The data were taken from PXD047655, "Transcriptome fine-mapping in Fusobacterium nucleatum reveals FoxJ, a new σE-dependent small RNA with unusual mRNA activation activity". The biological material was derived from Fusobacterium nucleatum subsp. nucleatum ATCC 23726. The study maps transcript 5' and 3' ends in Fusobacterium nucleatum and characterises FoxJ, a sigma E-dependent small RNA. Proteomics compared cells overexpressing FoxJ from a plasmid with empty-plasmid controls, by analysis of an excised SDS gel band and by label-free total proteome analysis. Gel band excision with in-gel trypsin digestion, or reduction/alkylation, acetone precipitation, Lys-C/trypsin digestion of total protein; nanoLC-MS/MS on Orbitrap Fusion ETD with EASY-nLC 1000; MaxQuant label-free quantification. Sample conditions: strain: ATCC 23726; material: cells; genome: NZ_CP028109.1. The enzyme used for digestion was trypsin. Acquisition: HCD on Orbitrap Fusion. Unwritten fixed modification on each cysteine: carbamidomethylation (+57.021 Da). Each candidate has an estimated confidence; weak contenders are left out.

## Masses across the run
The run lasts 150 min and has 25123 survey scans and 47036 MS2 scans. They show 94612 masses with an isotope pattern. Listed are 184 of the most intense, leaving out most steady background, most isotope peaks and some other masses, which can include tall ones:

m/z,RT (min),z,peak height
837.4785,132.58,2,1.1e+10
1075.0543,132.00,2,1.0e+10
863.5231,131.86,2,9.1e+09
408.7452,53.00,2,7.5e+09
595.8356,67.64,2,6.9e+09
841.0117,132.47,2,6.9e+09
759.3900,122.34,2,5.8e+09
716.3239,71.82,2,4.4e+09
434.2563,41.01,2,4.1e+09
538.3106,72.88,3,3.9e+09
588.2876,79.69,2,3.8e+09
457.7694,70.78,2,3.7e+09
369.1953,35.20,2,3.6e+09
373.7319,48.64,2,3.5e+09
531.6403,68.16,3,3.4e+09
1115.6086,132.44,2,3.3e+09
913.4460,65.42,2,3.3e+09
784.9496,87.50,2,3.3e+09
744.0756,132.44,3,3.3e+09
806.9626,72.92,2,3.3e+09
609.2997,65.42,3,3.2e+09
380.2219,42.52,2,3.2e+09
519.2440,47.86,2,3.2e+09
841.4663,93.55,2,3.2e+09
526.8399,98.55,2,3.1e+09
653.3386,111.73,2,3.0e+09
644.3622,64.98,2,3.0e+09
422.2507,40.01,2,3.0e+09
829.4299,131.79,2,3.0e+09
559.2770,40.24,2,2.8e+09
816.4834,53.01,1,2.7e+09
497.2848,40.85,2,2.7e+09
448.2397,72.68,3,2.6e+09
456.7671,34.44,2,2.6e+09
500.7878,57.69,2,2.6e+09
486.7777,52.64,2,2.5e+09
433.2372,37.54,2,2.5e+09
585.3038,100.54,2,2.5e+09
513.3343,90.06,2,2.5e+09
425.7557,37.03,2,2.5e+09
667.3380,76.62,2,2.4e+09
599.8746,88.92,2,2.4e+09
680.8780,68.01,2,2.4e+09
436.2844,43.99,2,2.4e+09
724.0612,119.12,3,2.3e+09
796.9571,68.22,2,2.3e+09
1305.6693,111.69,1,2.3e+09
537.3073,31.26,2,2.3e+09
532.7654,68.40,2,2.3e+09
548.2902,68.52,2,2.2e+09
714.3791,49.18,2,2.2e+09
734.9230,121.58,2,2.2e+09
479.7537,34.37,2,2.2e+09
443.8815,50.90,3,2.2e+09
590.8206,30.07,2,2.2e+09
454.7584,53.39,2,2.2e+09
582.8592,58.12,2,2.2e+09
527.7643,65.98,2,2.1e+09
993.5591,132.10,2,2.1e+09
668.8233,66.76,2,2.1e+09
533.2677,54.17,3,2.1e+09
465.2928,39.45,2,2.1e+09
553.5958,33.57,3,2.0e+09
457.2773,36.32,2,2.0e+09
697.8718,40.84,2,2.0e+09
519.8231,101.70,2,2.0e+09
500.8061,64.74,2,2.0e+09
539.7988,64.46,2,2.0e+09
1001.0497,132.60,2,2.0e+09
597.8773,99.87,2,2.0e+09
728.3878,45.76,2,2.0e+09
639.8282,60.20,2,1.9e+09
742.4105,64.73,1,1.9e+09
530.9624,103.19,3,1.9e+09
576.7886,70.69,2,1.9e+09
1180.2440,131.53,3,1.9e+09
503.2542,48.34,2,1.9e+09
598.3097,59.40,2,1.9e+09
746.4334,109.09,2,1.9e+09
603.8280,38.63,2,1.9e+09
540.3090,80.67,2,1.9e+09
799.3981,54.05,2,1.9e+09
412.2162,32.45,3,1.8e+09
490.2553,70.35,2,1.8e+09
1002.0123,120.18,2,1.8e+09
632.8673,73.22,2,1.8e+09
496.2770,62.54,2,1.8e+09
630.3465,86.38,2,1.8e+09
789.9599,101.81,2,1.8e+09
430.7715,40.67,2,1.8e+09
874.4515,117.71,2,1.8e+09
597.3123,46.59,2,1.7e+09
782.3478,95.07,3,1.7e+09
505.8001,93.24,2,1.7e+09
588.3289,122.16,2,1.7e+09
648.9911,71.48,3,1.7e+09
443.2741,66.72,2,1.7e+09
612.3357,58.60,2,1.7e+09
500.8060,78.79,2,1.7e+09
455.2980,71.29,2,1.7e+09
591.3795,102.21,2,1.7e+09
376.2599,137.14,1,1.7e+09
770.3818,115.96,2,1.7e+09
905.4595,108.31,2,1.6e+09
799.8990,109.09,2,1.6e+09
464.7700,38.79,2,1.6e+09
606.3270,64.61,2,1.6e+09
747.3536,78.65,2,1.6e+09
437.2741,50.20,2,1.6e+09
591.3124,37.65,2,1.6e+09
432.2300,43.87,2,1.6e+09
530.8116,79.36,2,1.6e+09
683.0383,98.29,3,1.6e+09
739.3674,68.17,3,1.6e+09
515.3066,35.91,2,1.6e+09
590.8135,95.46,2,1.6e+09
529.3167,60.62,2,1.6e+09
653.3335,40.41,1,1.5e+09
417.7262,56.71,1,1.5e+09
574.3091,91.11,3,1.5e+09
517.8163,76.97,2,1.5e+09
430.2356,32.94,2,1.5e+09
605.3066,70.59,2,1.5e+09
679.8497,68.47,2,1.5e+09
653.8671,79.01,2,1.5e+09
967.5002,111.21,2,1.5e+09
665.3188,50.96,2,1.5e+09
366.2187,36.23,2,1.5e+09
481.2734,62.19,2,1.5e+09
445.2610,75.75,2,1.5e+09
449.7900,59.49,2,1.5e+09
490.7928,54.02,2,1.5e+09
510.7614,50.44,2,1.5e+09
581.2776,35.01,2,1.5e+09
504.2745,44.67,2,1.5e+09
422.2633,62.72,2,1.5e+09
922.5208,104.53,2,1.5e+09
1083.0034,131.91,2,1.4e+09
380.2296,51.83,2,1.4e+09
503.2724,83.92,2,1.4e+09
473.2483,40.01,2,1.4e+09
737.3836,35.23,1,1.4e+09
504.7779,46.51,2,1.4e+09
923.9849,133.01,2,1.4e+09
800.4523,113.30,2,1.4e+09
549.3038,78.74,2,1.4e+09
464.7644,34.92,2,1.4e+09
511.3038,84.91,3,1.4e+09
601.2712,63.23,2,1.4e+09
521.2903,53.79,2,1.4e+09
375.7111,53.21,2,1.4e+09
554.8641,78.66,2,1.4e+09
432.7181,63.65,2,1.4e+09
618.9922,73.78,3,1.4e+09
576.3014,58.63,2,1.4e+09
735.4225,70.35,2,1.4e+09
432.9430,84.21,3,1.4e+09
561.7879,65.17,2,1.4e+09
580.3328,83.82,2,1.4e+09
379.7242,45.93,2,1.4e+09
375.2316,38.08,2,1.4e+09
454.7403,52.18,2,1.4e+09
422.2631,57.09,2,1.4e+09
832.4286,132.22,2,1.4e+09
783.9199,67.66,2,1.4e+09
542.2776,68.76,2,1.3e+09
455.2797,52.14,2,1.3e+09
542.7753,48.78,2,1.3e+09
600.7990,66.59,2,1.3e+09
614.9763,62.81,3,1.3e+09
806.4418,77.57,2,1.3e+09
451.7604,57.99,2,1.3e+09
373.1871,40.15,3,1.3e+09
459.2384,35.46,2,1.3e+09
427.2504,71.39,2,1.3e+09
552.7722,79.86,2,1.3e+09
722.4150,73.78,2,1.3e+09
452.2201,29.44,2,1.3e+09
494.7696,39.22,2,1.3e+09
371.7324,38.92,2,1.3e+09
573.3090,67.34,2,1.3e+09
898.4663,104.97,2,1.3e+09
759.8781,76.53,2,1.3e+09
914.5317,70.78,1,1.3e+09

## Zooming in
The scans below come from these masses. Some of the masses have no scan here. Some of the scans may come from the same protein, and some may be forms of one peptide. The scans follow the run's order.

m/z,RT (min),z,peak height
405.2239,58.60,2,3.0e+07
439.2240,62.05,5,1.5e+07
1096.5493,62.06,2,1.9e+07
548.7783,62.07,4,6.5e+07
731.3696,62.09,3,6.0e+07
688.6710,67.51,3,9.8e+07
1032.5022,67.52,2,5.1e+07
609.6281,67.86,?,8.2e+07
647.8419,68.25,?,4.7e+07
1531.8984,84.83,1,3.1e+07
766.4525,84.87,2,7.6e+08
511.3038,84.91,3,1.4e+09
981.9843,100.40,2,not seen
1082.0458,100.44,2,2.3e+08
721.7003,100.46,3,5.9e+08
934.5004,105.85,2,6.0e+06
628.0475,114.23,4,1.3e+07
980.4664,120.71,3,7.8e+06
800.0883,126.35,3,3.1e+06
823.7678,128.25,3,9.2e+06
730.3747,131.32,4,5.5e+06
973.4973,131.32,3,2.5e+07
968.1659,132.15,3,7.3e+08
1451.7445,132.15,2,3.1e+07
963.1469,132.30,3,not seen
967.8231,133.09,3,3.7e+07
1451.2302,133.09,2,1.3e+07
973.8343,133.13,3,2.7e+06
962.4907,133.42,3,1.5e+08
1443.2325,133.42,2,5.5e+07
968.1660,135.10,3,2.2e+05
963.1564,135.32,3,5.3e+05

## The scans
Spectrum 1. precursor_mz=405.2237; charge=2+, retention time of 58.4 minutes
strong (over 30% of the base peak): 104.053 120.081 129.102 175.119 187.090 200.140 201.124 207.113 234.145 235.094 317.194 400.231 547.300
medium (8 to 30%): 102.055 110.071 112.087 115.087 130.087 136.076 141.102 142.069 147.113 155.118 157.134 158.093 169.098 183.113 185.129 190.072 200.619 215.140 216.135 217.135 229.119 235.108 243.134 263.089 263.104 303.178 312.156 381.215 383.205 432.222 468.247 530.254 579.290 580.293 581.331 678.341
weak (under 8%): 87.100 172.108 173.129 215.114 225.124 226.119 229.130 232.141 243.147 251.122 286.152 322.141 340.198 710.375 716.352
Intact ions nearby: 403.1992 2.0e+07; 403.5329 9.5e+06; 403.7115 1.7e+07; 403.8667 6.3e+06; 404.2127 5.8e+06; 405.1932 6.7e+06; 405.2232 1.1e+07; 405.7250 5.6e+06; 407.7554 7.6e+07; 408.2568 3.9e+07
Rank 1: VELSFSK (confidence 99%)
Fragment annotation:
- 120.081: imm(F)
- 201.124: a2
- 234.145: y2
- 129.102: y1-H2O
- 147.113: y1
- 468.247: y4
- 381.215: y3
- 216.135: y2-H2O
- 102.055: imm(E)
- 229.119: b2
- 130.087: y1-NH3
- 581.331: y5
- 322.141: SFS internal
- 710.375: y6
Looks chimeric with: MMFPAGR (2+), giving y1 175.119, y2 232.141, b2 263.089, y3 303.178, y4 400.231, y5 547.300, y6 678.341

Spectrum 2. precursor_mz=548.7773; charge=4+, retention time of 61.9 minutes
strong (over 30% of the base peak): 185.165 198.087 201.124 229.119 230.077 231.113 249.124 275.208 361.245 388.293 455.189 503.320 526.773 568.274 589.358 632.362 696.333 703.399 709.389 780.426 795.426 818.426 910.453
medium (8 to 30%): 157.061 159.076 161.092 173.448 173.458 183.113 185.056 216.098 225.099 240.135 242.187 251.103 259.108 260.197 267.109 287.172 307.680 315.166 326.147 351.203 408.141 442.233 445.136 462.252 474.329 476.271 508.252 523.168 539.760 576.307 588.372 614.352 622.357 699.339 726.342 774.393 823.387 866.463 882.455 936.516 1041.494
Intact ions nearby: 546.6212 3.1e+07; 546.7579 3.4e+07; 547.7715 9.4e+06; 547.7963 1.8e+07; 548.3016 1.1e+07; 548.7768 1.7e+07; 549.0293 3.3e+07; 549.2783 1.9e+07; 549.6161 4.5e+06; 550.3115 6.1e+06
Rank 1: TSHEIQKVEVMDYEDLKK (confidence 99%)
Fragment annotation:
- 455.189: b4
- 275.208: y2
- 632.362: y5
- 503.320: y4
- 696.333: b6
- 568.274: b5
- 388.293: y3
- 910.453: y7
- 795.426: y6
- 526.773: b9^2+
- 408.141: DYE internal
- 326.147: b3
- 1041.494: y8
- 614.352: y5-H2O
- 576.307: b10^2+
- 307.680: y5-H2O^2+
- 462.252: b8^2+
- 523.168: DYED internal
- 699.339: b12^2+
- 161.092: a2
- 508.252: HEIQ internal

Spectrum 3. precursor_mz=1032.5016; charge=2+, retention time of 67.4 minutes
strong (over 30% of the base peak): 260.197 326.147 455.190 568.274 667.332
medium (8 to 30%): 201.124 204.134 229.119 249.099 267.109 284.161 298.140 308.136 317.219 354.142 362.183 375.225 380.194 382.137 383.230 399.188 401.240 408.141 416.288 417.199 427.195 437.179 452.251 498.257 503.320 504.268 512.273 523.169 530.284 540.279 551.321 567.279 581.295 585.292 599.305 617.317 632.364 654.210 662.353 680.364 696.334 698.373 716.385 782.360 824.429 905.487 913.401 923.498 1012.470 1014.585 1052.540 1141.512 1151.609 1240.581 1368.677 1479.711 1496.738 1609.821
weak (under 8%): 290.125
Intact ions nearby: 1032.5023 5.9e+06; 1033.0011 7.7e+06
Compared with scan 2, the neutral mass is about 128.09 Da lighter. Shared peaks include scan 2's b3, b4, b5 and b6. Moved by the same mass: scan 2's y3 to 260.197 (y2 here), y4 to 375.225 (y3 here), y5 to 504.268 (y4 here), y6 to 667.332 (y5 here), y7 to 782.360 (y6 here).
Rank 1: TSHEIQKVEVMDYEDLK (confidence 99%)
Fragment annotation:
- 455.190: b4
- 326.147: b3
- 568.274: b5
- 260.197: y2
- 667.332: y5
- 267.109: HE internal
- 696.334: b6
- 375.225: y3
- 308.136: b3-H2O
- 1240.581: y10
- 408.141: DYE internal
- 913.401: y7
- 905.487: b8-H2O
- 1141.512: y9
- 427.195: a4
- 782.360: y6
- 1368.677: y11
- 1479.711: y12-NH3
- 1012.470: y8
- 1052.540: b9
- 229.119: VE internal
- 201.124: VE-CO internal
- 824.429: b7
- 923.498: b8
- 362.183: HEI-H2O internal
- 540.279: a5
- 504.268: y4
- 1609.821: y13
- 523.169: DYED internal
- 1151.609: b10
- 437.179: b4-H2O
- 249.099: HE-H2O internal
- 380.194: HEI internal
- 1496.738: y12
- 354.142: SHE internal

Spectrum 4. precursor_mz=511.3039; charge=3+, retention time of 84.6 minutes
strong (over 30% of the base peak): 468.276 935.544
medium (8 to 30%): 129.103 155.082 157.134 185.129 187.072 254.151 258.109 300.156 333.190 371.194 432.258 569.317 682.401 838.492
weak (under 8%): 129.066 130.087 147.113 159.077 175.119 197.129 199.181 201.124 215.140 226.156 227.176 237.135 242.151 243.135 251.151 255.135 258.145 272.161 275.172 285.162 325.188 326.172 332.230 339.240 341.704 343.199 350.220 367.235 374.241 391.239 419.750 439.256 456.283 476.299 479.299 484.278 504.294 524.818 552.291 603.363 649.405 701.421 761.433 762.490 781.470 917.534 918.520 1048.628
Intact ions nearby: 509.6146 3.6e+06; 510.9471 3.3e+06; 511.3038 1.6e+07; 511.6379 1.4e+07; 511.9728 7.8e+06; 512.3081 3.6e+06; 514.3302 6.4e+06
Rank 1: IAGELLPGVIHVSAR (confidence 99%)
Fragment annotation:
- 935.544: y9
- 468.276: y9^2+
- 569.317: y5
- 157.134: a2
- 300.156: GEL internal
- 187.072: GE internal
- 682.401: y6
- 258.109: AGE internal
- 254.151: PGV internal
- 838.492: y8
- 185.129: b2
- 432.258: y4
- 371.194: b4
- 155.082: PG internal
- 333.190: y3
- 504.294: PGVIH internal
- 285.162: y5^2+
- 243.135: EL internal
- 199.181: LL-CO internal
- 603.363: PGVIHV internal
- 918.520: y9-NH3
- 419.750: y8^2+
- 343.199: a4
- 242.151: b3
- 1048.628: y10
- 367.235: LPGV internal
- 781.470: y7
- 129.066: AG internal
- 175.119: y1
- 258.145: VSA internal
- 159.077: SA internal
- 237.135: HV internal
- 215.140: EL-CO internal
- 341.704: y6^2+
- 552.291: y5-NH3
- 227.176: LL internal
- 456.283: a5
- 350.220: VIH internal
- 524.818: y10^2+
- 251.151: IH internal
- 917.534: y9-H2O
- 484.278: b5
- 391.239: y7^2+

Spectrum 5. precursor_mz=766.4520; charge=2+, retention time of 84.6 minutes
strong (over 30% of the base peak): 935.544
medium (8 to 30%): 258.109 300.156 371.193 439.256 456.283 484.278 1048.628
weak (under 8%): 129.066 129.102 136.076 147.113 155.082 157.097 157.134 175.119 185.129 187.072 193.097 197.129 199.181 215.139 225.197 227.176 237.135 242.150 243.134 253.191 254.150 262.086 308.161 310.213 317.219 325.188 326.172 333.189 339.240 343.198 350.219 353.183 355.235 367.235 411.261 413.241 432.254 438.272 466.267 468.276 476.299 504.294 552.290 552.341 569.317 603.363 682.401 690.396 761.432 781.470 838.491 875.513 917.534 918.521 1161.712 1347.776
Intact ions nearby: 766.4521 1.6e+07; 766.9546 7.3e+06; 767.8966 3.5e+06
The same neutral mass as scan 4, at another charge and at about the same time. The peaks in common include scan 4's y4, y5, y6, y7, y8, y9, y9^2+ and y10.
Rank 1: IAGELLPGVIHVSAR (confidence 99%)
Fragment annotation:
- 935.544: y9
- 371.193: b4
- 1048.628: y10
- 258.109: AGE internal
- 300.156: GEL internal
- 484.278: b5
- 456.283: a5
- 468.276: y9^2+
- 343.198: a4
- 569.317: y5
- 242.150: b3
- 243.134: EL internal
- 185.129: b2
- 838.491: y8
- 1161.712: y11
- 504.294: PGVIH internal
- 682.401: y6
- 918.521: y9-NH3
- 129.102: GV-CO internal
- 603.363: PGVIHV internal
- 227.176: LL internal
- 157.134: a2
- 187.072: GE internal
- 199.181: LL-CO internal
- 432.254: y4
- 254.150: PGV internal
- 333.189: y3
- 353.183: b4-H2O
- 155.082: PG internal
- 175.119: y1
- 1347.776: y13
- 466.267: b5-H2O
- 367.235: LPGV internal
- 413.241: GELL internal
- 917.534: y9-H2O
- 215.139: EL-CO internal
- 552.290: y5-NH3
- 237.135: HV internal
- 129.066: AG internal
- 350.219: VIH internal
- 781.470: y7
- 157.097: GV internal

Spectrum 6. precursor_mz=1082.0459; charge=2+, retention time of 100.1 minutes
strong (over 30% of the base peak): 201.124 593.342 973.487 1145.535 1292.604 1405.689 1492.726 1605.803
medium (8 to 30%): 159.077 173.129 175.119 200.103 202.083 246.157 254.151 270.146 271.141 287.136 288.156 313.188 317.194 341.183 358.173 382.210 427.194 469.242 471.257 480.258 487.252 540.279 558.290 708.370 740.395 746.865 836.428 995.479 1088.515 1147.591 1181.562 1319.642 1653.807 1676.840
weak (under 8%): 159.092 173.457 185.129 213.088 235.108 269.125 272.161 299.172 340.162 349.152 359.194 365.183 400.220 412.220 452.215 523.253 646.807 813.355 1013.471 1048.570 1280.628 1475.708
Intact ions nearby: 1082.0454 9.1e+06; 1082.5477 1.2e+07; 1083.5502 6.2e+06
Rank 1: SLSAQALSIFGDHQDIYAAR (confidence 99%)
Fragment annotation:
- 973.487: y8
- 1292.604: y11
- 1492.726: y13
- 593.342: y5
- 1145.535: y10
- 1605.803: y14
- 1405.689: y12
- 201.124: b2
- 173.129: a2
- 540.279: b6-H2O
- 175.119: y1
- 341.183: b4-H2O
- 270.146: b3-H2O
- 480.258: y4
- 1676.840: y15
- 287.136: SAQ internal
- 558.290: b6
- 288.156: b3
- 200.103: AQ internal
- 836.428: y7
- 708.370: y6
- 358.173: SAQA internal
- 317.194: y3
- 1088.515: y9
- 159.077: SA internal
- 469.242: b5-H2O
- 313.188: QAL internal
- 487.252: b5
- 746.865: y13^2+
- 740.395: b8-H2O
- 271.141: AQA internal
- 254.151: LSA-H2O internal
- 246.157: y2
- 272.161: LSA internal
- 185.129: AL internal
- 269.125: SAQ-H2O internal
- 646.807: y11^2+
- 359.194: b4
- 1475.708: y13-NH3
- 235.108: YA internal
- 400.220: LSAQ internal

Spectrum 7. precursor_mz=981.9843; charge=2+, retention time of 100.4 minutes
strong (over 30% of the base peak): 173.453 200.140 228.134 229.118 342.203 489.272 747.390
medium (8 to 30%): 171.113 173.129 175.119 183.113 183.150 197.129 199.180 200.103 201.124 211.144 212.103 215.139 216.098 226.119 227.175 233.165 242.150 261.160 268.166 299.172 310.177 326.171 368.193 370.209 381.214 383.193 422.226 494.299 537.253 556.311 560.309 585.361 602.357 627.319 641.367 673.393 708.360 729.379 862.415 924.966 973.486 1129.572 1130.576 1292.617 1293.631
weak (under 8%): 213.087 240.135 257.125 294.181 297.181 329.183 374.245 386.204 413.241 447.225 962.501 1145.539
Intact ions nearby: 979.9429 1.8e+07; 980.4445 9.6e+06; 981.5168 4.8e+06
Rank 1: SAQALSIFGDHQDIYAAR (confidence 50%)
Fragment annotation:
- 1293.631: y11 13C
- 1292.617: y11
- 175.119: y1
- 973.486: y8
- 708.360: y6
- 1145.539: y10

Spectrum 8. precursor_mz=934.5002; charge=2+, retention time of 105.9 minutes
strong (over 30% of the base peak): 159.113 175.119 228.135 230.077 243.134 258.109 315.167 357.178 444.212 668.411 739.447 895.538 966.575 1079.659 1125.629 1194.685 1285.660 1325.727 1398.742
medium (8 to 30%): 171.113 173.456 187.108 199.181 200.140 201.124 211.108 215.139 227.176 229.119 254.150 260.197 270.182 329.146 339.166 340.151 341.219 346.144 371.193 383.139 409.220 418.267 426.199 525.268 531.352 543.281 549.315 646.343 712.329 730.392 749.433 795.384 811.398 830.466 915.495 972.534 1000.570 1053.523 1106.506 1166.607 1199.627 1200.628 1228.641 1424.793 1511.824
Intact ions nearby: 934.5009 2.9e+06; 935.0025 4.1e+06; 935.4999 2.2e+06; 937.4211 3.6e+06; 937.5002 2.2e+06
Rank 1: SVQEVMDLAGVAHLSALK (confidence 99%)
Fragment annotation:
- 357.178: VQE internal
- 228.135: AGV internal
- 444.212: b4
- 895.538: y9
- 1325.727: y13
- 315.167: b3
- 159.113: a2
- 966.575: y10
- 668.411: y6
- 1194.685: y12
- 739.447: y7
- 1079.659: y11
- 187.108: b2
- 418.267: y4
- 409.220: AHLS internal
- 426.199: b4-H2O
- 543.281: b5
- 1424.793: y14
- 260.197: y2
- 531.352: y5
- 525.268: b5-H2O
- 339.166: VQE-H2O internal
- 346.144: VMD internal
- 341.219: LAGV internal

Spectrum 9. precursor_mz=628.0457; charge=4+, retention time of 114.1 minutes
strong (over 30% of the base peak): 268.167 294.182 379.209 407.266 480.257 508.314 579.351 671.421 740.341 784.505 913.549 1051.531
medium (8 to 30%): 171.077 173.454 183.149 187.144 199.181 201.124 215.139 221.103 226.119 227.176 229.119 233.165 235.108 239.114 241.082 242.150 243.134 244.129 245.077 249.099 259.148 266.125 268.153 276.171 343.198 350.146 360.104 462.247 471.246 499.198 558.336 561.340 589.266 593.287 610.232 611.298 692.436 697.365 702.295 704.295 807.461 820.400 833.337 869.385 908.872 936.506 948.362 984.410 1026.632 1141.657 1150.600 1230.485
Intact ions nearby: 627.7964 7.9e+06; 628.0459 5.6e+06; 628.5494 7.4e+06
Rank 1: IQHAM(+15.99)EENM(+15.99)DKVDEDIATLFK (confidence 99%)
Fragment annotation:
- 294.182: y2
- 579.351: y5
- 508.314: y4
- 379.209: b3
- 1051.531: y9
- 407.266: y3
- 1150.600: y10
- 692.436: y6
- 360.104: DED internal
- 807.461: y7
- 936.506: y8
- 561.340: y5-H2O
- 276.171: y2-H2O
- 242.150: b2
- 343.198: DKV internal
- 697.365: y12^2+

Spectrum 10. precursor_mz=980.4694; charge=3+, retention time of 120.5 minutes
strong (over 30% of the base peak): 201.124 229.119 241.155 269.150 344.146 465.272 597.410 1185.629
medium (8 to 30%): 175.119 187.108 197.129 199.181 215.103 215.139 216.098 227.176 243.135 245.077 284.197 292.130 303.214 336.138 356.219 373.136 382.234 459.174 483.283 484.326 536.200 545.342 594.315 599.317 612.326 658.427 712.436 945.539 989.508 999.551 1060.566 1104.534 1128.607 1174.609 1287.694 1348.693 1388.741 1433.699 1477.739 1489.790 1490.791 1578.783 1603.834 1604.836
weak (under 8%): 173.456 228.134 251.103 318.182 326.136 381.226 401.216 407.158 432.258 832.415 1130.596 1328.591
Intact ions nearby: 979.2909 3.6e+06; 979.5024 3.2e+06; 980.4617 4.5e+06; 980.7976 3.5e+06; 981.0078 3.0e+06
Rank 1: DIDVEDYQEDINTTLNDSAELLERK at M+1 (confidence 98%)
Fragment annotation:
- 201.124: a2
- 344.146: b3
- 229.119: b2
- 945.539: y8
- 1174.609: y10
- 1287.694: y11
- 1388.741: y12
- 1604.836: y14 13C
- 1603.834: y14
- 1060.566: y9
- 356.219: ELL internal
- 658.427: y5
- 1490.791: y13 13C
- 545.342: y4
- 536.200: EDYQ internal
- 1489.790: y13
- 459.174: DVED internal
- 303.214: y2
- 373.136: QED internal
- 432.258: y3
- 407.158: DYQ internal
- 326.136: b3-H2O

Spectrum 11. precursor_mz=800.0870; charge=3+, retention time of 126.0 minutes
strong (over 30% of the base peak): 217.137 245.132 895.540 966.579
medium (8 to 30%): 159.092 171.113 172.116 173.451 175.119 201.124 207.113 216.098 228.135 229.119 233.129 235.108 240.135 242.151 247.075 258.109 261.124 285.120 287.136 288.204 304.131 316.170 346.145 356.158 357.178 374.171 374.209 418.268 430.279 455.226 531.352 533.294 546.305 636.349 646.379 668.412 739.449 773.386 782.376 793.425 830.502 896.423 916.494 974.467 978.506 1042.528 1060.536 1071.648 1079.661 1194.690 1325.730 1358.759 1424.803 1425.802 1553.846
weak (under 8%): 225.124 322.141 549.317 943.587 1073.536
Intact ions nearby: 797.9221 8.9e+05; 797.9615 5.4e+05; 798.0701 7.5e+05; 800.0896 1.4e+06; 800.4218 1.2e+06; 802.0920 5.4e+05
Against scan 8, the neutral mass is about 530.25 Da heavier. Shared peaks include that scan's y6, y7, y9, y10, y11, y12, y13 and y14. Moved by the same mass: that scan's b4 to 974.467 (b9 here), b5 to 1073.536 (b10 here).
Rank 1: MLATNSVQEVMDLAGVAHLSALK (confidence 99%)
Fragment annotation:
- 217.137: a2
- 245.132: b2
- 895.540: y9
- 966.579: y10
- 739.449: y7
- 1325.730: y13
- 1194.690: y12
- 357.178: VQE internal
- 668.412: y6
- 201.124: y4-NH3^2+
- 316.170: b3
- 258.109: QE internal
- 1079.661: y11
- 418.268: y4
- 228.135: VQ internal
- 531.352: y5
- 242.151: LAG internal
- 229.119: EV internal
- 171.113: VA internal
- 1553.846: y15
- 974.467: b9
- 247.075: MD internal
- 1425.802: y14 13C
- 216.098: TN internal
- 374.171: ATNS internal
- 1424.803: y14
- 346.145: VMD internal
- 287.136: ATN internal
- 1073.536: b10

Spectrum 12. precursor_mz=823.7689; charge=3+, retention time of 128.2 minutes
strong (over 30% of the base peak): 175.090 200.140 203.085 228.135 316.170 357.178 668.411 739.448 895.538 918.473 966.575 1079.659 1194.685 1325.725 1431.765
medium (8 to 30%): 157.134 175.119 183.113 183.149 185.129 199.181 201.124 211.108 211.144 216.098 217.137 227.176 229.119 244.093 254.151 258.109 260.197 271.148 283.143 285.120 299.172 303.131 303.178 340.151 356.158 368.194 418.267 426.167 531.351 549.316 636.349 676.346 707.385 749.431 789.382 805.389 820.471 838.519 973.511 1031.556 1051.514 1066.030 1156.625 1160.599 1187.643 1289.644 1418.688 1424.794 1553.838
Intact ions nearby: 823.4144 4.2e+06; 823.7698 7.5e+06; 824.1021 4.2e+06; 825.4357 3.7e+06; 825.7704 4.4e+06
Against scan 11, this peptide measures about 71.05 Da heavier. Shared peaks include scan 11's y7, y9, y10, y11, y12, y13, y14 and y15. Moved by the same mass: that scan's b2 to 316.170 (b3 here).
Rank 1: AMLATNSVQEVMDLAGVAHLSALK (confidence 99%)
Fragment annotation:
- 203.085: b2
- 895.538: y9
- 175.090: a2
- 200.140: VQ-CO internal
- 966.575: y10
- 1325.725: y13
- 228.135: VQ internal
- 316.170: b3
- 739.448: y7
- 357.178: VQE internal
- 1194.685: y12
- 668.411: y6
- 1079.659: y11
- 1424.794: y14
- 258.109: QE internal
- 418.267: y4
- 201.124: y4-NH3^2+
- 531.351: y5
- 1553.838: y15
- 216.098: TN internal
- 185.129: LA internal
- 285.120: TNS-H2O internal
- 299.172: AGVA internal
- 229.119: EV internal
- 157.134: LA-CO internal
- 211.108: EV-H2O internal
- 838.519: y8
- 260.197: y2
- 303.131: TNS internal

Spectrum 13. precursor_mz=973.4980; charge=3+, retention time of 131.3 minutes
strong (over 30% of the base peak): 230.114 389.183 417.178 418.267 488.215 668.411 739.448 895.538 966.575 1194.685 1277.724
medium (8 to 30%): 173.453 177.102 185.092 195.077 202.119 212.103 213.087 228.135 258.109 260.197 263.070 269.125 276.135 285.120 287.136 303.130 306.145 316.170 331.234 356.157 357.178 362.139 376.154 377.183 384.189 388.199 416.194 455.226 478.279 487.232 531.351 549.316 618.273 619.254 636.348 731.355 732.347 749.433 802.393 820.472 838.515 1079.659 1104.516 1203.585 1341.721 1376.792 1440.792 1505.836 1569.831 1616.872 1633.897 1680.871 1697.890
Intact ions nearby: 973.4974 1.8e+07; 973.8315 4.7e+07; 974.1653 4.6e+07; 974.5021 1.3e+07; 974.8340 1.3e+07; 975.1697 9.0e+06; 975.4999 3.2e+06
Against scan 12, the neutral mass is about 449.19 Da heavier. Shared peaks include scan 12's y5, y6, y7, y8, y9, y10, y11 and y12.
Rank 1: QTGFAMLATNSVQEVM(+15.99)DLAGVAHLSALK (confidence 99%)
Fragment annotation:
- 488.215: b5-NH3
- 895.538: y9
- 417.178: b4-NH3
- 966.575: y10
- 739.448: y7
- 668.411: y6
- 1277.724: y13-CH4SO
- 418.267: y4
- 230.114: b2
- 1194.685: y12
- 1079.659: y11
- 531.351: y5
- 1341.721: y13
- 619.254: b6-NH3
- 258.109: QE internal
- 731.355: b7-H2O
- 357.178: VQE internal
- 618.273: b6-H2O
- 1376.792: y14-CH4SO
- 276.135: GFA internal
- 1104.516: b11-H2O
- 802.393: b8-H2O
- 212.103: b2-H2O
- 287.136: b3
- 263.070: M(+15.99)D internal
- 487.232: b5-H2O
- 416.194: b4-H2O
- 202.119: a2
- 732.347: b7-NH3
- 362.139: VM(+15.99)D internal
- 213.087: b2-NH3
- 1505.836: y15-CH4SO
- 1569.831: y15
- 1440.792: y14
- 306.145: TGF internal
- 838.515: y8
- 269.125: b3-H2O
- 260.197: y2
- 285.120: TNS-H2O internal
- 377.183: TGFA internal
- 1203.585: b12-H2O
- 376.154: EVM(+15.99) internal
- 316.170: AML internal
- 303.130: TNS internal
- 1697.890: y16
- 331.234: y3
- 1633.897: y16-CH4SO
- 1680.871: y16-NH3
- 228.135: VQ internal

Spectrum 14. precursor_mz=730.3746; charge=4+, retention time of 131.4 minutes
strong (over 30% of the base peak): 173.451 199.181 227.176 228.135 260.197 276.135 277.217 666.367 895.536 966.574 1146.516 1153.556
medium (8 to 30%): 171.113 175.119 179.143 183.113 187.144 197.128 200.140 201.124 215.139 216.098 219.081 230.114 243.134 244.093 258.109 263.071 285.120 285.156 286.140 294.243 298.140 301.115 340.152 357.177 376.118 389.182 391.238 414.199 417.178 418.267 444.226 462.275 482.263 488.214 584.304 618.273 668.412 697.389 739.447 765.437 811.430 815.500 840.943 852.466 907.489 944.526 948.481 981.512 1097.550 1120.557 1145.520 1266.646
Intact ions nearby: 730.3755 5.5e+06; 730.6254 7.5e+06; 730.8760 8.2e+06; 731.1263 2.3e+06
Same neutral mass as scan 13, in a different charge state and at about the same time. The peaks in common include scan 13's b2, y2, y4, y6, y7, y9 and y10.
Rank 1: QTGFAMLATNSVQEVM(+15.99)DLAGVAHLSALK (confidence 85%) or QTGFAM(+15.99)LATNSVQEVMDLAGVAHLSALK (confidence 5%)
These differ only in where the modification sits.
Fragment annotation, taking the likeliest candidate:
- 228.135: AGV internal
- 966.574: y10
- 260.197: y2
- 895.536: y9
- 276.135: GFA internal
- 618.273: b6-H2O
- 488.214: b5-NH3
- 201.124: y4-NH3^2+
- 739.447: y7
- 417.178: b4-NH3
- 418.267: y4
- 357.177: VQE internal
- 840.943: y16-NH3^2+
- 230.114: b2
- 668.412: y6

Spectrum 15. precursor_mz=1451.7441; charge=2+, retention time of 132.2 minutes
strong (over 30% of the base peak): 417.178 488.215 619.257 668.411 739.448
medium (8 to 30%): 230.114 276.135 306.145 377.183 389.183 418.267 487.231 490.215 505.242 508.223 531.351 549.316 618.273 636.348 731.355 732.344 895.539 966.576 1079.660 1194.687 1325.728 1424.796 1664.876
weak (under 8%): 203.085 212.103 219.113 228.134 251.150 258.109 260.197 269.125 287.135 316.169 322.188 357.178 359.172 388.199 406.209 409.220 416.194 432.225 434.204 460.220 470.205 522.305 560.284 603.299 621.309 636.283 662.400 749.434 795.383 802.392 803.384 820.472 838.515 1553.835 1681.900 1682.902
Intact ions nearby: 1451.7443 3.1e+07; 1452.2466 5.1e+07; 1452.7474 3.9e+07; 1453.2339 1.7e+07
Compared with scan 14, the neutral mass is about 16.00 Da lighter. The peaks in common include scan 14's b2, y2, y4, y6, y7, y9 and y10.
Rank 1: QTGFAMLATNSVQEVMDLAGVAHLSALK (confidence 99%)
Fragment annotation:
- 488.215: b5-NH3
- 417.178: b4-NH3
- 619.257: b6-NH3
- 668.411: y6
- 739.448: y7
- 895.539: y9
- 1079.660: y11
- 966.576: y10
- 418.267: y4
- 732.344: b7-NH3
- 1325.728: y13
- 531.351: y5
- 618.273: b6-H2O
- 377.183: TGFA internal
- 487.231: b5-H2O
- 306.145: TGF internal
- 731.355: b7-H2O
- 505.242: b5
- 230.114: b2
- 276.135: GFA internal
- 1194.687: y12
- 1664.876: y16-NH3
- 1424.796: y14
- 287.135: b3
- 357.178: VQE internal
- 803.384: b8-NH3
- 636.283: b6
- 409.220: AHLS internal
- 316.169: AML internal
- 434.204: b4
- 212.103: b2-H2O
- 802.392: b8-H2O
- 1553.835: y15
- 416.194: b4-H2O
- 1682.902: y16 13C
- 260.197: y2
- 228.134: VQ internal
- 251.150: HL internal
- 322.188: AHL internal
- 269.125: b3-H2O
- 1681.900: y16
- 203.085: AM internal
- 406.209: a4
- 219.113: FA internal
- 838.515: y8
- 258.109: QE internal

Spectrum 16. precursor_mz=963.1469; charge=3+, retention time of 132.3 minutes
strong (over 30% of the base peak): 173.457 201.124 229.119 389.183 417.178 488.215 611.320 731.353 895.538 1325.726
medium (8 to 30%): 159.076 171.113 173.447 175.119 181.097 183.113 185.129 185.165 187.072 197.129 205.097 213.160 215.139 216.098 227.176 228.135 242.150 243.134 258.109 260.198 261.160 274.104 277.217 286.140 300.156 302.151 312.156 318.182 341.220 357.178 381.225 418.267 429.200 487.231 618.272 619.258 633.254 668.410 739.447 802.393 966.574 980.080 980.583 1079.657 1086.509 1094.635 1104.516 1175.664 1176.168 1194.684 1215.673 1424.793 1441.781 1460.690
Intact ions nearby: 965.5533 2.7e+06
Rank 1: (-17.03)-QTGFAMLATNSVQEVM(+15.99)DLGGVAHLSALK (confidence 90%)
Fragment annotation:
- 488.215: b5
- 417.178: b4
- 389.183: a4
- 201.124: y4-NH3^2+
- 895.538: y9
- 739.447: y7
- 668.410: y6
- 228.135: LGG internal
- 357.178: VQE internal
- 286.140: DLG internal
- 619.258: b6
- 418.267: y4
- 260.198: y2

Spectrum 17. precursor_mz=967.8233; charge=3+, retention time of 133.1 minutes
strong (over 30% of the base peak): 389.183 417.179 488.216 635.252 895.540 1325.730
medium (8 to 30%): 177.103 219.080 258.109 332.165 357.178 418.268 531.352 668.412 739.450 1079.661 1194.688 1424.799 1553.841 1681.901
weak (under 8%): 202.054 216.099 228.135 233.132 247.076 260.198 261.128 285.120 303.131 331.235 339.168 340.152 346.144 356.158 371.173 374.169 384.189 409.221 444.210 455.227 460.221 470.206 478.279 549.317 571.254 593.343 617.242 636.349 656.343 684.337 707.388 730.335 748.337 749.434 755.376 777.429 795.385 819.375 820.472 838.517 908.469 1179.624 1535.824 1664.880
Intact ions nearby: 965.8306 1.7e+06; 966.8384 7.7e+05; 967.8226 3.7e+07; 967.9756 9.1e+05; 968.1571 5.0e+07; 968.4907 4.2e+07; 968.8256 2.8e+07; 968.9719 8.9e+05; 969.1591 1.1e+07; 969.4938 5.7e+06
Relative to scan 14, this peptide measures about 17.02 Da lighter. Recurring here: scan 14's y2, y4, y6, y7 and y9.
Rank 1: (-17.03)-QTGFAM(+15.99)LATNSVQEVMDLAGVAHLSALK (confidence 99%)
Fragment annotation:
- 488.216: b5
- 417.179: b4
- 389.183: a4
- 635.252: b6
- 895.540: y9
- 1325.730: y13
- 739.450: y7
- 1194.688: y12
- 1079.661: y11
- 668.412: y6
- 1424.799: y14
- 418.268: y4
- 357.178: VQE internal
- 258.109: QE internal
- 1553.841: y15
- 219.080: AM(+15.99) internal
- 531.352: y5
- 332.165: AM(+15.99)L internal
- 1681.901: y16
- 261.128: M(+15.99)L internal
- 748.337: b7
- 1664.880: y16-NH3
- 233.132: M(+15.99)L-CO internal
- 470.206: b5-H2O
- 285.120: TNS-H2O internal
- 838.517: y8
- 617.242: b6-H2O
- 460.221: a5
- 303.131: TNS internal
- 216.099: TN internal
- 684.337: b7-CH4SO
- 755.376: b8-CH4SO
- 571.254: b6-CH4SO
- 374.169: ATNS internal
- 260.198: y2
- 228.135: VQ internal
- 339.168: VQE-H2O internal
- 331.235: y3
- 444.210: SVQE internal
- 777.429: y15^2+
- 247.076: MD internal
- 409.221: AHLS internal
- 1535.824: y15-H2O
- 346.144: VMD internal
- 819.375: b8

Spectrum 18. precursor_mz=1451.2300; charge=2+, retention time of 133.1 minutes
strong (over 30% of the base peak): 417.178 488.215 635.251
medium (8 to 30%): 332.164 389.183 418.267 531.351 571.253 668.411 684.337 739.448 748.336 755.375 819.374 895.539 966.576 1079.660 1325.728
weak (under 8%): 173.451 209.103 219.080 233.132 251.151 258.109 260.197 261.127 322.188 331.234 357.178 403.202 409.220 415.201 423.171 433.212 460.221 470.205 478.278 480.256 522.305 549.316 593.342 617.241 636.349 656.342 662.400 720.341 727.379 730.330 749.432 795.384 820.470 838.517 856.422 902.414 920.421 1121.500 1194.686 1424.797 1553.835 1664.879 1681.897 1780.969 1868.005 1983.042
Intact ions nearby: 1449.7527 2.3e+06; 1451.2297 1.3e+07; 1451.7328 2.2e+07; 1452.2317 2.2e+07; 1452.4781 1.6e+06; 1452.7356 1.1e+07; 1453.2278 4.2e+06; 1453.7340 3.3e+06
The same neutral mass as scan 17, in a different charge state and at about the same time. The peaks in common include that scan's y8, y9, y11, y12, y13, y14, y15 and y16.
Rank 1: (-17.03)-QTGFAM(+15.99)LATNSVQEVMDLAGVAHLSALK (confidence 99%)
Fragment annotation:
- 488.215: b5
- 635.251: b6
- 417.178: b4
- 389.183: a4
- 748.336: b7
- 739.448: y7
- 668.411: y6
- 895.539: y9
- 1079.660: y11
- 571.253: b6-CH4SO
- 418.267: y4
- 966.576: y10
- 1325.728: y13
- 819.374: b8
- 684.337: b7-CH4SO
- 531.351: y5
- 755.375: b8-CH4SO
- 332.164: AM(+15.99)L internal
- 617.241: b6-H2O
- 1194.686: y12
- 1424.797: y14
- 219.080: AM(+15.99) internal
- 470.205: b5-H2O
- 1664.879: y16-NH3
- 1553.835: y15
- 1681.897: y16
- 261.127: M(+15.99)L internal
- 233.132: M(+15.99)L-CO internal
- 460.221: a5
- 357.178: VQE internal
- 920.421: b9
- 720.341: a7
- 260.197: y2
- 409.220: AHLS internal
- 730.330: b7-H2O
- 838.517: y8
- 1868.005: y18
- 331.234: y3
- 1121.500: b11
- 403.202: AM(+15.99)LA internal
- 1780.969: y17
- 856.422: b9-CH4SO
- 251.151: HL internal
- 209.103: AH internal
- 258.109: QE internal
- 322.188: AHL internal
- 423.171: GFAM(+15.99) internal
- 433.212: M(+15.99)LAT internal
- 902.414: b9-H2O

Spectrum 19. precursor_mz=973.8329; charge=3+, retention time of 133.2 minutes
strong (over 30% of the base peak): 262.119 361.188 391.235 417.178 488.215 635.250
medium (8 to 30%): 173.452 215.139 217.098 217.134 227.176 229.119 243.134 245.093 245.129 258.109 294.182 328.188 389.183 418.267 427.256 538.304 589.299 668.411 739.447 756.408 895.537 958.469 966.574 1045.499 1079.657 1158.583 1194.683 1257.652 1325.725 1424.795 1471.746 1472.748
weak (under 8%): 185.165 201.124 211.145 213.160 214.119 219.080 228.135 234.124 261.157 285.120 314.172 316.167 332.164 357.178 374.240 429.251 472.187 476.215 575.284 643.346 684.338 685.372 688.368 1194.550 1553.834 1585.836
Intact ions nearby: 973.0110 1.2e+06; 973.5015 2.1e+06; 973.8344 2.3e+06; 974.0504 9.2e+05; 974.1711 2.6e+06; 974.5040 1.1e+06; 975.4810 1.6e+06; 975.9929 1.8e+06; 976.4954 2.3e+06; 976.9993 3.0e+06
Rank 1: QTGFAM(+15.99)LATNSVQEVMDLAGVAHLSALK at M+1 (confidence 85%)
Fragment annotation:
- 488.215: b5-NH3
- 417.178: b4-NH3
- 635.250: b6-NH3
- 895.537: y9
- 1325.725: y13
- 966.574: y10
- 1194.683: y12
- 739.447: y7
- 1079.657: y11
- 668.411: y6
- 1424.795: y14
- 418.267: y4
- 357.178: VQE internal
- 201.124: y4-NH3^2+
- 228.135: AGV internal
- 1553.834: y15
- 332.164: AM(+15.99)L internal

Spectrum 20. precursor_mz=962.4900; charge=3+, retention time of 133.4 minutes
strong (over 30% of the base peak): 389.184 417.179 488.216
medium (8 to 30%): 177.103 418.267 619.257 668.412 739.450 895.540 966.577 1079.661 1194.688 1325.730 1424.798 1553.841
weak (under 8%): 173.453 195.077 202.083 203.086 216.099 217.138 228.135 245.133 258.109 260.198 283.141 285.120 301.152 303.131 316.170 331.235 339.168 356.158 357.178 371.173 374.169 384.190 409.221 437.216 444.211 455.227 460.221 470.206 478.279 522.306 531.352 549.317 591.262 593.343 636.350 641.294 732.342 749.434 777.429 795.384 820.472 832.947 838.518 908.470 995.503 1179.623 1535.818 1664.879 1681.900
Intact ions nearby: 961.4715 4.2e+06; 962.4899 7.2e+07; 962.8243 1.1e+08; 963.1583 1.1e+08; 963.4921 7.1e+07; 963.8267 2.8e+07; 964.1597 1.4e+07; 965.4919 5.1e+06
Against scan 18, this peptide measures about 16.00 Da lighter. Recurring here: that scan's y9, y10, y11, y12, y13, y14, y15 and y16. Moved by the same mass: scan 18's b6 to 619.257, b7 to 732.342.
Rank 1: (-17.03)-QTGFAMLATNSVQEVMDLAGVAHLSALK (confidence 99%)
Fragment annotation:
- 488.216: b5
- 417.179: b4
- 389.184: a4
- 1325.730: y13
- 895.540: y9
- 966.577: y10
- 739.450: y7
- 619.257: b6
- 1194.688: y12
- 668.412: y6
- 1079.661: y11
- 1424.798: y14
- 418.267: y4
- 1553.841: y15
- 357.178: VQE internal
- 531.352: y5
- 258.109: QE internal
- 1681.900: y16
- 1664.879: y16-NH3
- 285.120: TNS-H2O internal
- 460.221: a5
- 732.342: b7
- 303.131: TNS internal
- 374.169: ATNS internal
- 316.170: AML internal
- 838.518: y8
- 216.099: TN internal
- 217.138: ML-CO internal
- 203.086: AM internal
- 202.083: NS internal
- 331.235: y3
- 283.141: NSV-H2O internal
- 1535.818: y15-H2O
- 260.198: y2
- 195.077: b2-H2O
- 444.211: SVQE internal
- 339.168: VQE-H2O internal
- 470.206: b5-H2O
- 301.152: NSV internal
- 245.133: ML internal
- 228.135: VQ internal
- 409.221: AHLS internal
- 777.429: y15^2+
- 832.947: y16-NH3^2+
- 591.262: a6

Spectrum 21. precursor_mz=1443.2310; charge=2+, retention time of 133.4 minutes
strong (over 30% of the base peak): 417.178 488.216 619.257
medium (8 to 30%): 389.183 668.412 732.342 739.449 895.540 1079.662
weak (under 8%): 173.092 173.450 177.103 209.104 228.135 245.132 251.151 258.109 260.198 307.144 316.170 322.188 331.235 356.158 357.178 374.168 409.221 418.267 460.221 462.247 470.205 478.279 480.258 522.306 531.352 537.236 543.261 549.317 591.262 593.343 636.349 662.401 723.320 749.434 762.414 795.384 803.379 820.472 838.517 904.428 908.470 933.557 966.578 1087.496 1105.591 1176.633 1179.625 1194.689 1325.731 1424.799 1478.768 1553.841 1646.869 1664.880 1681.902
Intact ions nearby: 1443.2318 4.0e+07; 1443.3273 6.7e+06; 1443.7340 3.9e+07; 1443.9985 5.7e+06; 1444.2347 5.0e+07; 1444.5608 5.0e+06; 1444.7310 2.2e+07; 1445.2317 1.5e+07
Same neutral mass as scan 20, in a different charge state and at about the same time. Recurring here: that scan's y9, y10, y11, y12, y13, y14, y15 and y16.
Rank 1: (-17.03)-QTGFAMLATNSVQEVMDLAGVAHLSALK (confidence 99%)
Fragment annotation:
- 488.216: b5
- 417.178: b4
- 619.257: b6
- 389.183: a4
- 732.342: b7
- 739.449: y7
- 668.412: y6
- 895.540: y9
- 1079.662: y11
- 966.578: y10
- 418.267: y4
- 1325.731: y13
- 803.379: b8
- 531.352: y5
- 1194.689: y12
- 1424.799: y14
- 460.221: a5
- 591.262: a6
- 357.178: VQE internal
- 1664.880: y16-NH3
- 1553.841: y15
- 316.170: AML internal
- 838.517: y8
- 409.221: AHLS internal
- 1681.902: y16
- 904.428: b9
- 260.198: y2
- 251.151: HL internal
- 258.109: QE internal
- 209.104: AH internal
- 470.205: b5-H2O
- 322.188: AHL internal
- 331.235: y3
- 173.092: AT internal
- 1087.496: b11-H2O
- 228.135: VQ internal
- 245.132: ML internal
- 374.168: ATNS internal

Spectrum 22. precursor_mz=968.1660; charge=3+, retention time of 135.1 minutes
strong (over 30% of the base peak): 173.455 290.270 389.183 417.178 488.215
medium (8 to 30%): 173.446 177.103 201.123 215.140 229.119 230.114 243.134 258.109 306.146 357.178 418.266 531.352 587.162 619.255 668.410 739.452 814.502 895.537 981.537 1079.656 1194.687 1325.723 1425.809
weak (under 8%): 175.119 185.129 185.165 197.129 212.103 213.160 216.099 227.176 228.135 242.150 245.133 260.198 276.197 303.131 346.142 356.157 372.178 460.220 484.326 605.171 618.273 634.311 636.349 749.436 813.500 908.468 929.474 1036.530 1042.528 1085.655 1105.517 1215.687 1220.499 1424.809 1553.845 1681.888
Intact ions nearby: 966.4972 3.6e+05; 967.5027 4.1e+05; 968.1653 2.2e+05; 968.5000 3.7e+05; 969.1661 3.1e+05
Same neutral mass as scan 15, in a different charge state, but 3 min later. Shared peaks include scan 15's y7, y9, y11, y12, y13, y14, y15 and y16.
Rank 1: QTGFAMLATNSVQEVMDLAGVAHLSALK (confidence 90%)
Fragment annotation:
- 488.215: b5-NH3
- 417.178: b4-NH3
- 895.537: y9
- 1325.723: y13
- 668.410: y6
- 1079.656: y11
- 739.452: y7
- 1194.687: y12
- 230.114: b2
- 619.255: b6-NH3
- 201.123: y4-NH3^2+
- 357.178: VQE internal
- 418.266: y4
- 306.146: TGF internal
- 531.352: y5
- 1425.809: y14 13C
- 1424.809: y14
- 242.150: LAG internal
- 1553.845: y15
- 303.131: TNS internal
- 1681.888: y16
- 228.135: AGV internal
- 212.103: b2-H2O
- 260.198: y2
- 618.273: b6-H2O
- 346.142: VMD internal

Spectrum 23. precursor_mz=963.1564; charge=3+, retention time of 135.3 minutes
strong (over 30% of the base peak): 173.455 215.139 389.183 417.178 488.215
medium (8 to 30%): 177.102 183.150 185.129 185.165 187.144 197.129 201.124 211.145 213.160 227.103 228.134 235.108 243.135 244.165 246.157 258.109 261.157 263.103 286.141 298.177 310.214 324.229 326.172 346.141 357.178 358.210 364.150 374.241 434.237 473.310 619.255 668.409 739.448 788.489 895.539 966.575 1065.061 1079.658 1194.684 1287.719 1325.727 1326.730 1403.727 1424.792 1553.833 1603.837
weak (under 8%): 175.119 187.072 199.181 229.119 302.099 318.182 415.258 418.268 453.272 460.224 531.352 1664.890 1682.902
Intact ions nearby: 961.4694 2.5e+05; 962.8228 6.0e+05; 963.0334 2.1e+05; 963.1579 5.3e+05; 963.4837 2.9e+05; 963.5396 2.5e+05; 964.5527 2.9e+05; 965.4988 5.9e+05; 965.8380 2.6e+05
Same precursor as scan 16, but 3 min later. Shared peaks include scan 16's b4, b5, b6, y4, y6, y7 and y9.
Rank 1: (-17.03)-QTGFAMLATNSVQEVM(+15.99)DLGGVAHLSALK (confidence 90%)
Fragment annotation:
- 488.215: b5
- 417.178: b4
- 389.183: a4
- 895.539: y9
- 739.448: y7
- 201.124: y4-NH3^2+
- 668.409: y6
- 357.178: VQE internal
- 619.255: b6
- 286.141: DLG internal
- 228.134: LGG internal
- 418.268: y4
- 531.352: y5
- 460.224: a5

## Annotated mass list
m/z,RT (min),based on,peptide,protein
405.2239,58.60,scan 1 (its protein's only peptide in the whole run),VELSFSK,TPM domain-containing protein (D5RBS1) (rests on one peptide)
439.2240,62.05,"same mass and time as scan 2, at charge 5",TSHEIQKVEVMDYEDLKK,nifJ
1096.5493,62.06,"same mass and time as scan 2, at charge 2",TSHEIQKVEVMDYEDLKK,nifJ
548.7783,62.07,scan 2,TSHEIQKVEVMDYEDLKK,nifJ
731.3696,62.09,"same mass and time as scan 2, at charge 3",TSHEIQKVEVMDYEDLKK,nifJ
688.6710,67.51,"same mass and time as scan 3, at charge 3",TSHEIQKVEVMDYEDLK,nifJ
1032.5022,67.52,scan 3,TSHEIQKVEVMDYEDLK,nifJ
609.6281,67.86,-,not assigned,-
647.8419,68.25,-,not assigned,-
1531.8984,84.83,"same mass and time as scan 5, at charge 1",IAGELLPGVIHVSAR,nifJ
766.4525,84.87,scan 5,IAGELLPGVIHVSAR,nifJ
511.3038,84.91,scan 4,IAGELLPGVIHVSAR,nifJ
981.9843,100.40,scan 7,SAQALSIFGDHQDIYAAR (only a guess),"nifJ, if the peptide is right"
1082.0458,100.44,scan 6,SLSAQALSIFGDHQDIYAAR,nifJ
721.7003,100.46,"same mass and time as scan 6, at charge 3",SLSAQALSIFGDHQDIYAAR,nifJ
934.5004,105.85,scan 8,SVQEVMDLAGVAHLSALK,nifJ
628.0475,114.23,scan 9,IQHAM(+15.99)EENM(+15.99)DKVDEDIATLFK,a variant or close relative of nifJ
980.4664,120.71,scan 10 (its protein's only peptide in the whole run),DIDVEDYQEDINTTLNDSAELLERK at M+1,TPM domain-containing protein (D5RBS1) (rests on one peptide)
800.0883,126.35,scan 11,MLATNSVQEVMDLAGVAHLSALK,nifJ
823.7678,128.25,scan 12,AMLATNSVQEVMDLAGVAHLSALK,nifJ
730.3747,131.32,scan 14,QTGFAMLATNSVQEVM(+15.99)DLAGVAHLSALK (site uncertain),nifJ
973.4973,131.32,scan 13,QTGFAMLATNSVQEVM(+15.99)DLAGVAHLSALK,nifJ
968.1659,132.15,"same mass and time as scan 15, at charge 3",QTGFAMLATNSVQEVMDLAGVAHLSALK,nifJ
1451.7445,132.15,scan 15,QTGFAMLATNSVQEVMDLAGVAHLSALK,nifJ
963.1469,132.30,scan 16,(-17.03)-QTGFAMLATNSVQEVM(+15.99)DLGGVAHLSALK,a variant or close relative of nifJ
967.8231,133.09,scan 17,(-17.03)-QTGFAM(+15.99)LATNSVQEVMDLAGVAHLSALK,nifJ
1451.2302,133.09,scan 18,(-17.03)-QTGFAM(+15.99)LATNSVQEVMDLAGVAHLSALK,nifJ
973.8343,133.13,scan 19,QTGFAM(+15.99)LATNSVQEVMDLAGVAHLSALK at M+1,nifJ
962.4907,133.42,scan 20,(-17.03)-QTGFAMLATNSVQEVMDLAGVAHLSALK,nifJ
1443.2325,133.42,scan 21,(-17.03)-QTGFAMLATNSVQEVMDLAGVAHLSALK,nifJ
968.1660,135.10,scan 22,QTGFAMLATNSVQEVMDLAGVAHLSALK,nifJ
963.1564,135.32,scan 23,(-17.03)-QTGFAMLATNSVQEVM(+15.99)DLGGVAHLSALK,a variant or close relative of nifJ

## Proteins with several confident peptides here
- Scans 1 and 10: 2 peptides of TPM domain-containing protein (HMPREF0397_0656, D5RBS1). These scans cover residues 85-116 of its 187 residues.
- Scans 2, 3, 4, 5, 6, 8, 9, 11, 12, 13, 14, 15, 16, 17, 18, 19, 20, 21, 22 and 23: 10 peptides of Pyruvate synthase (nifJ, D5RD18) or of its close relatives. Scan 7 may belong here too.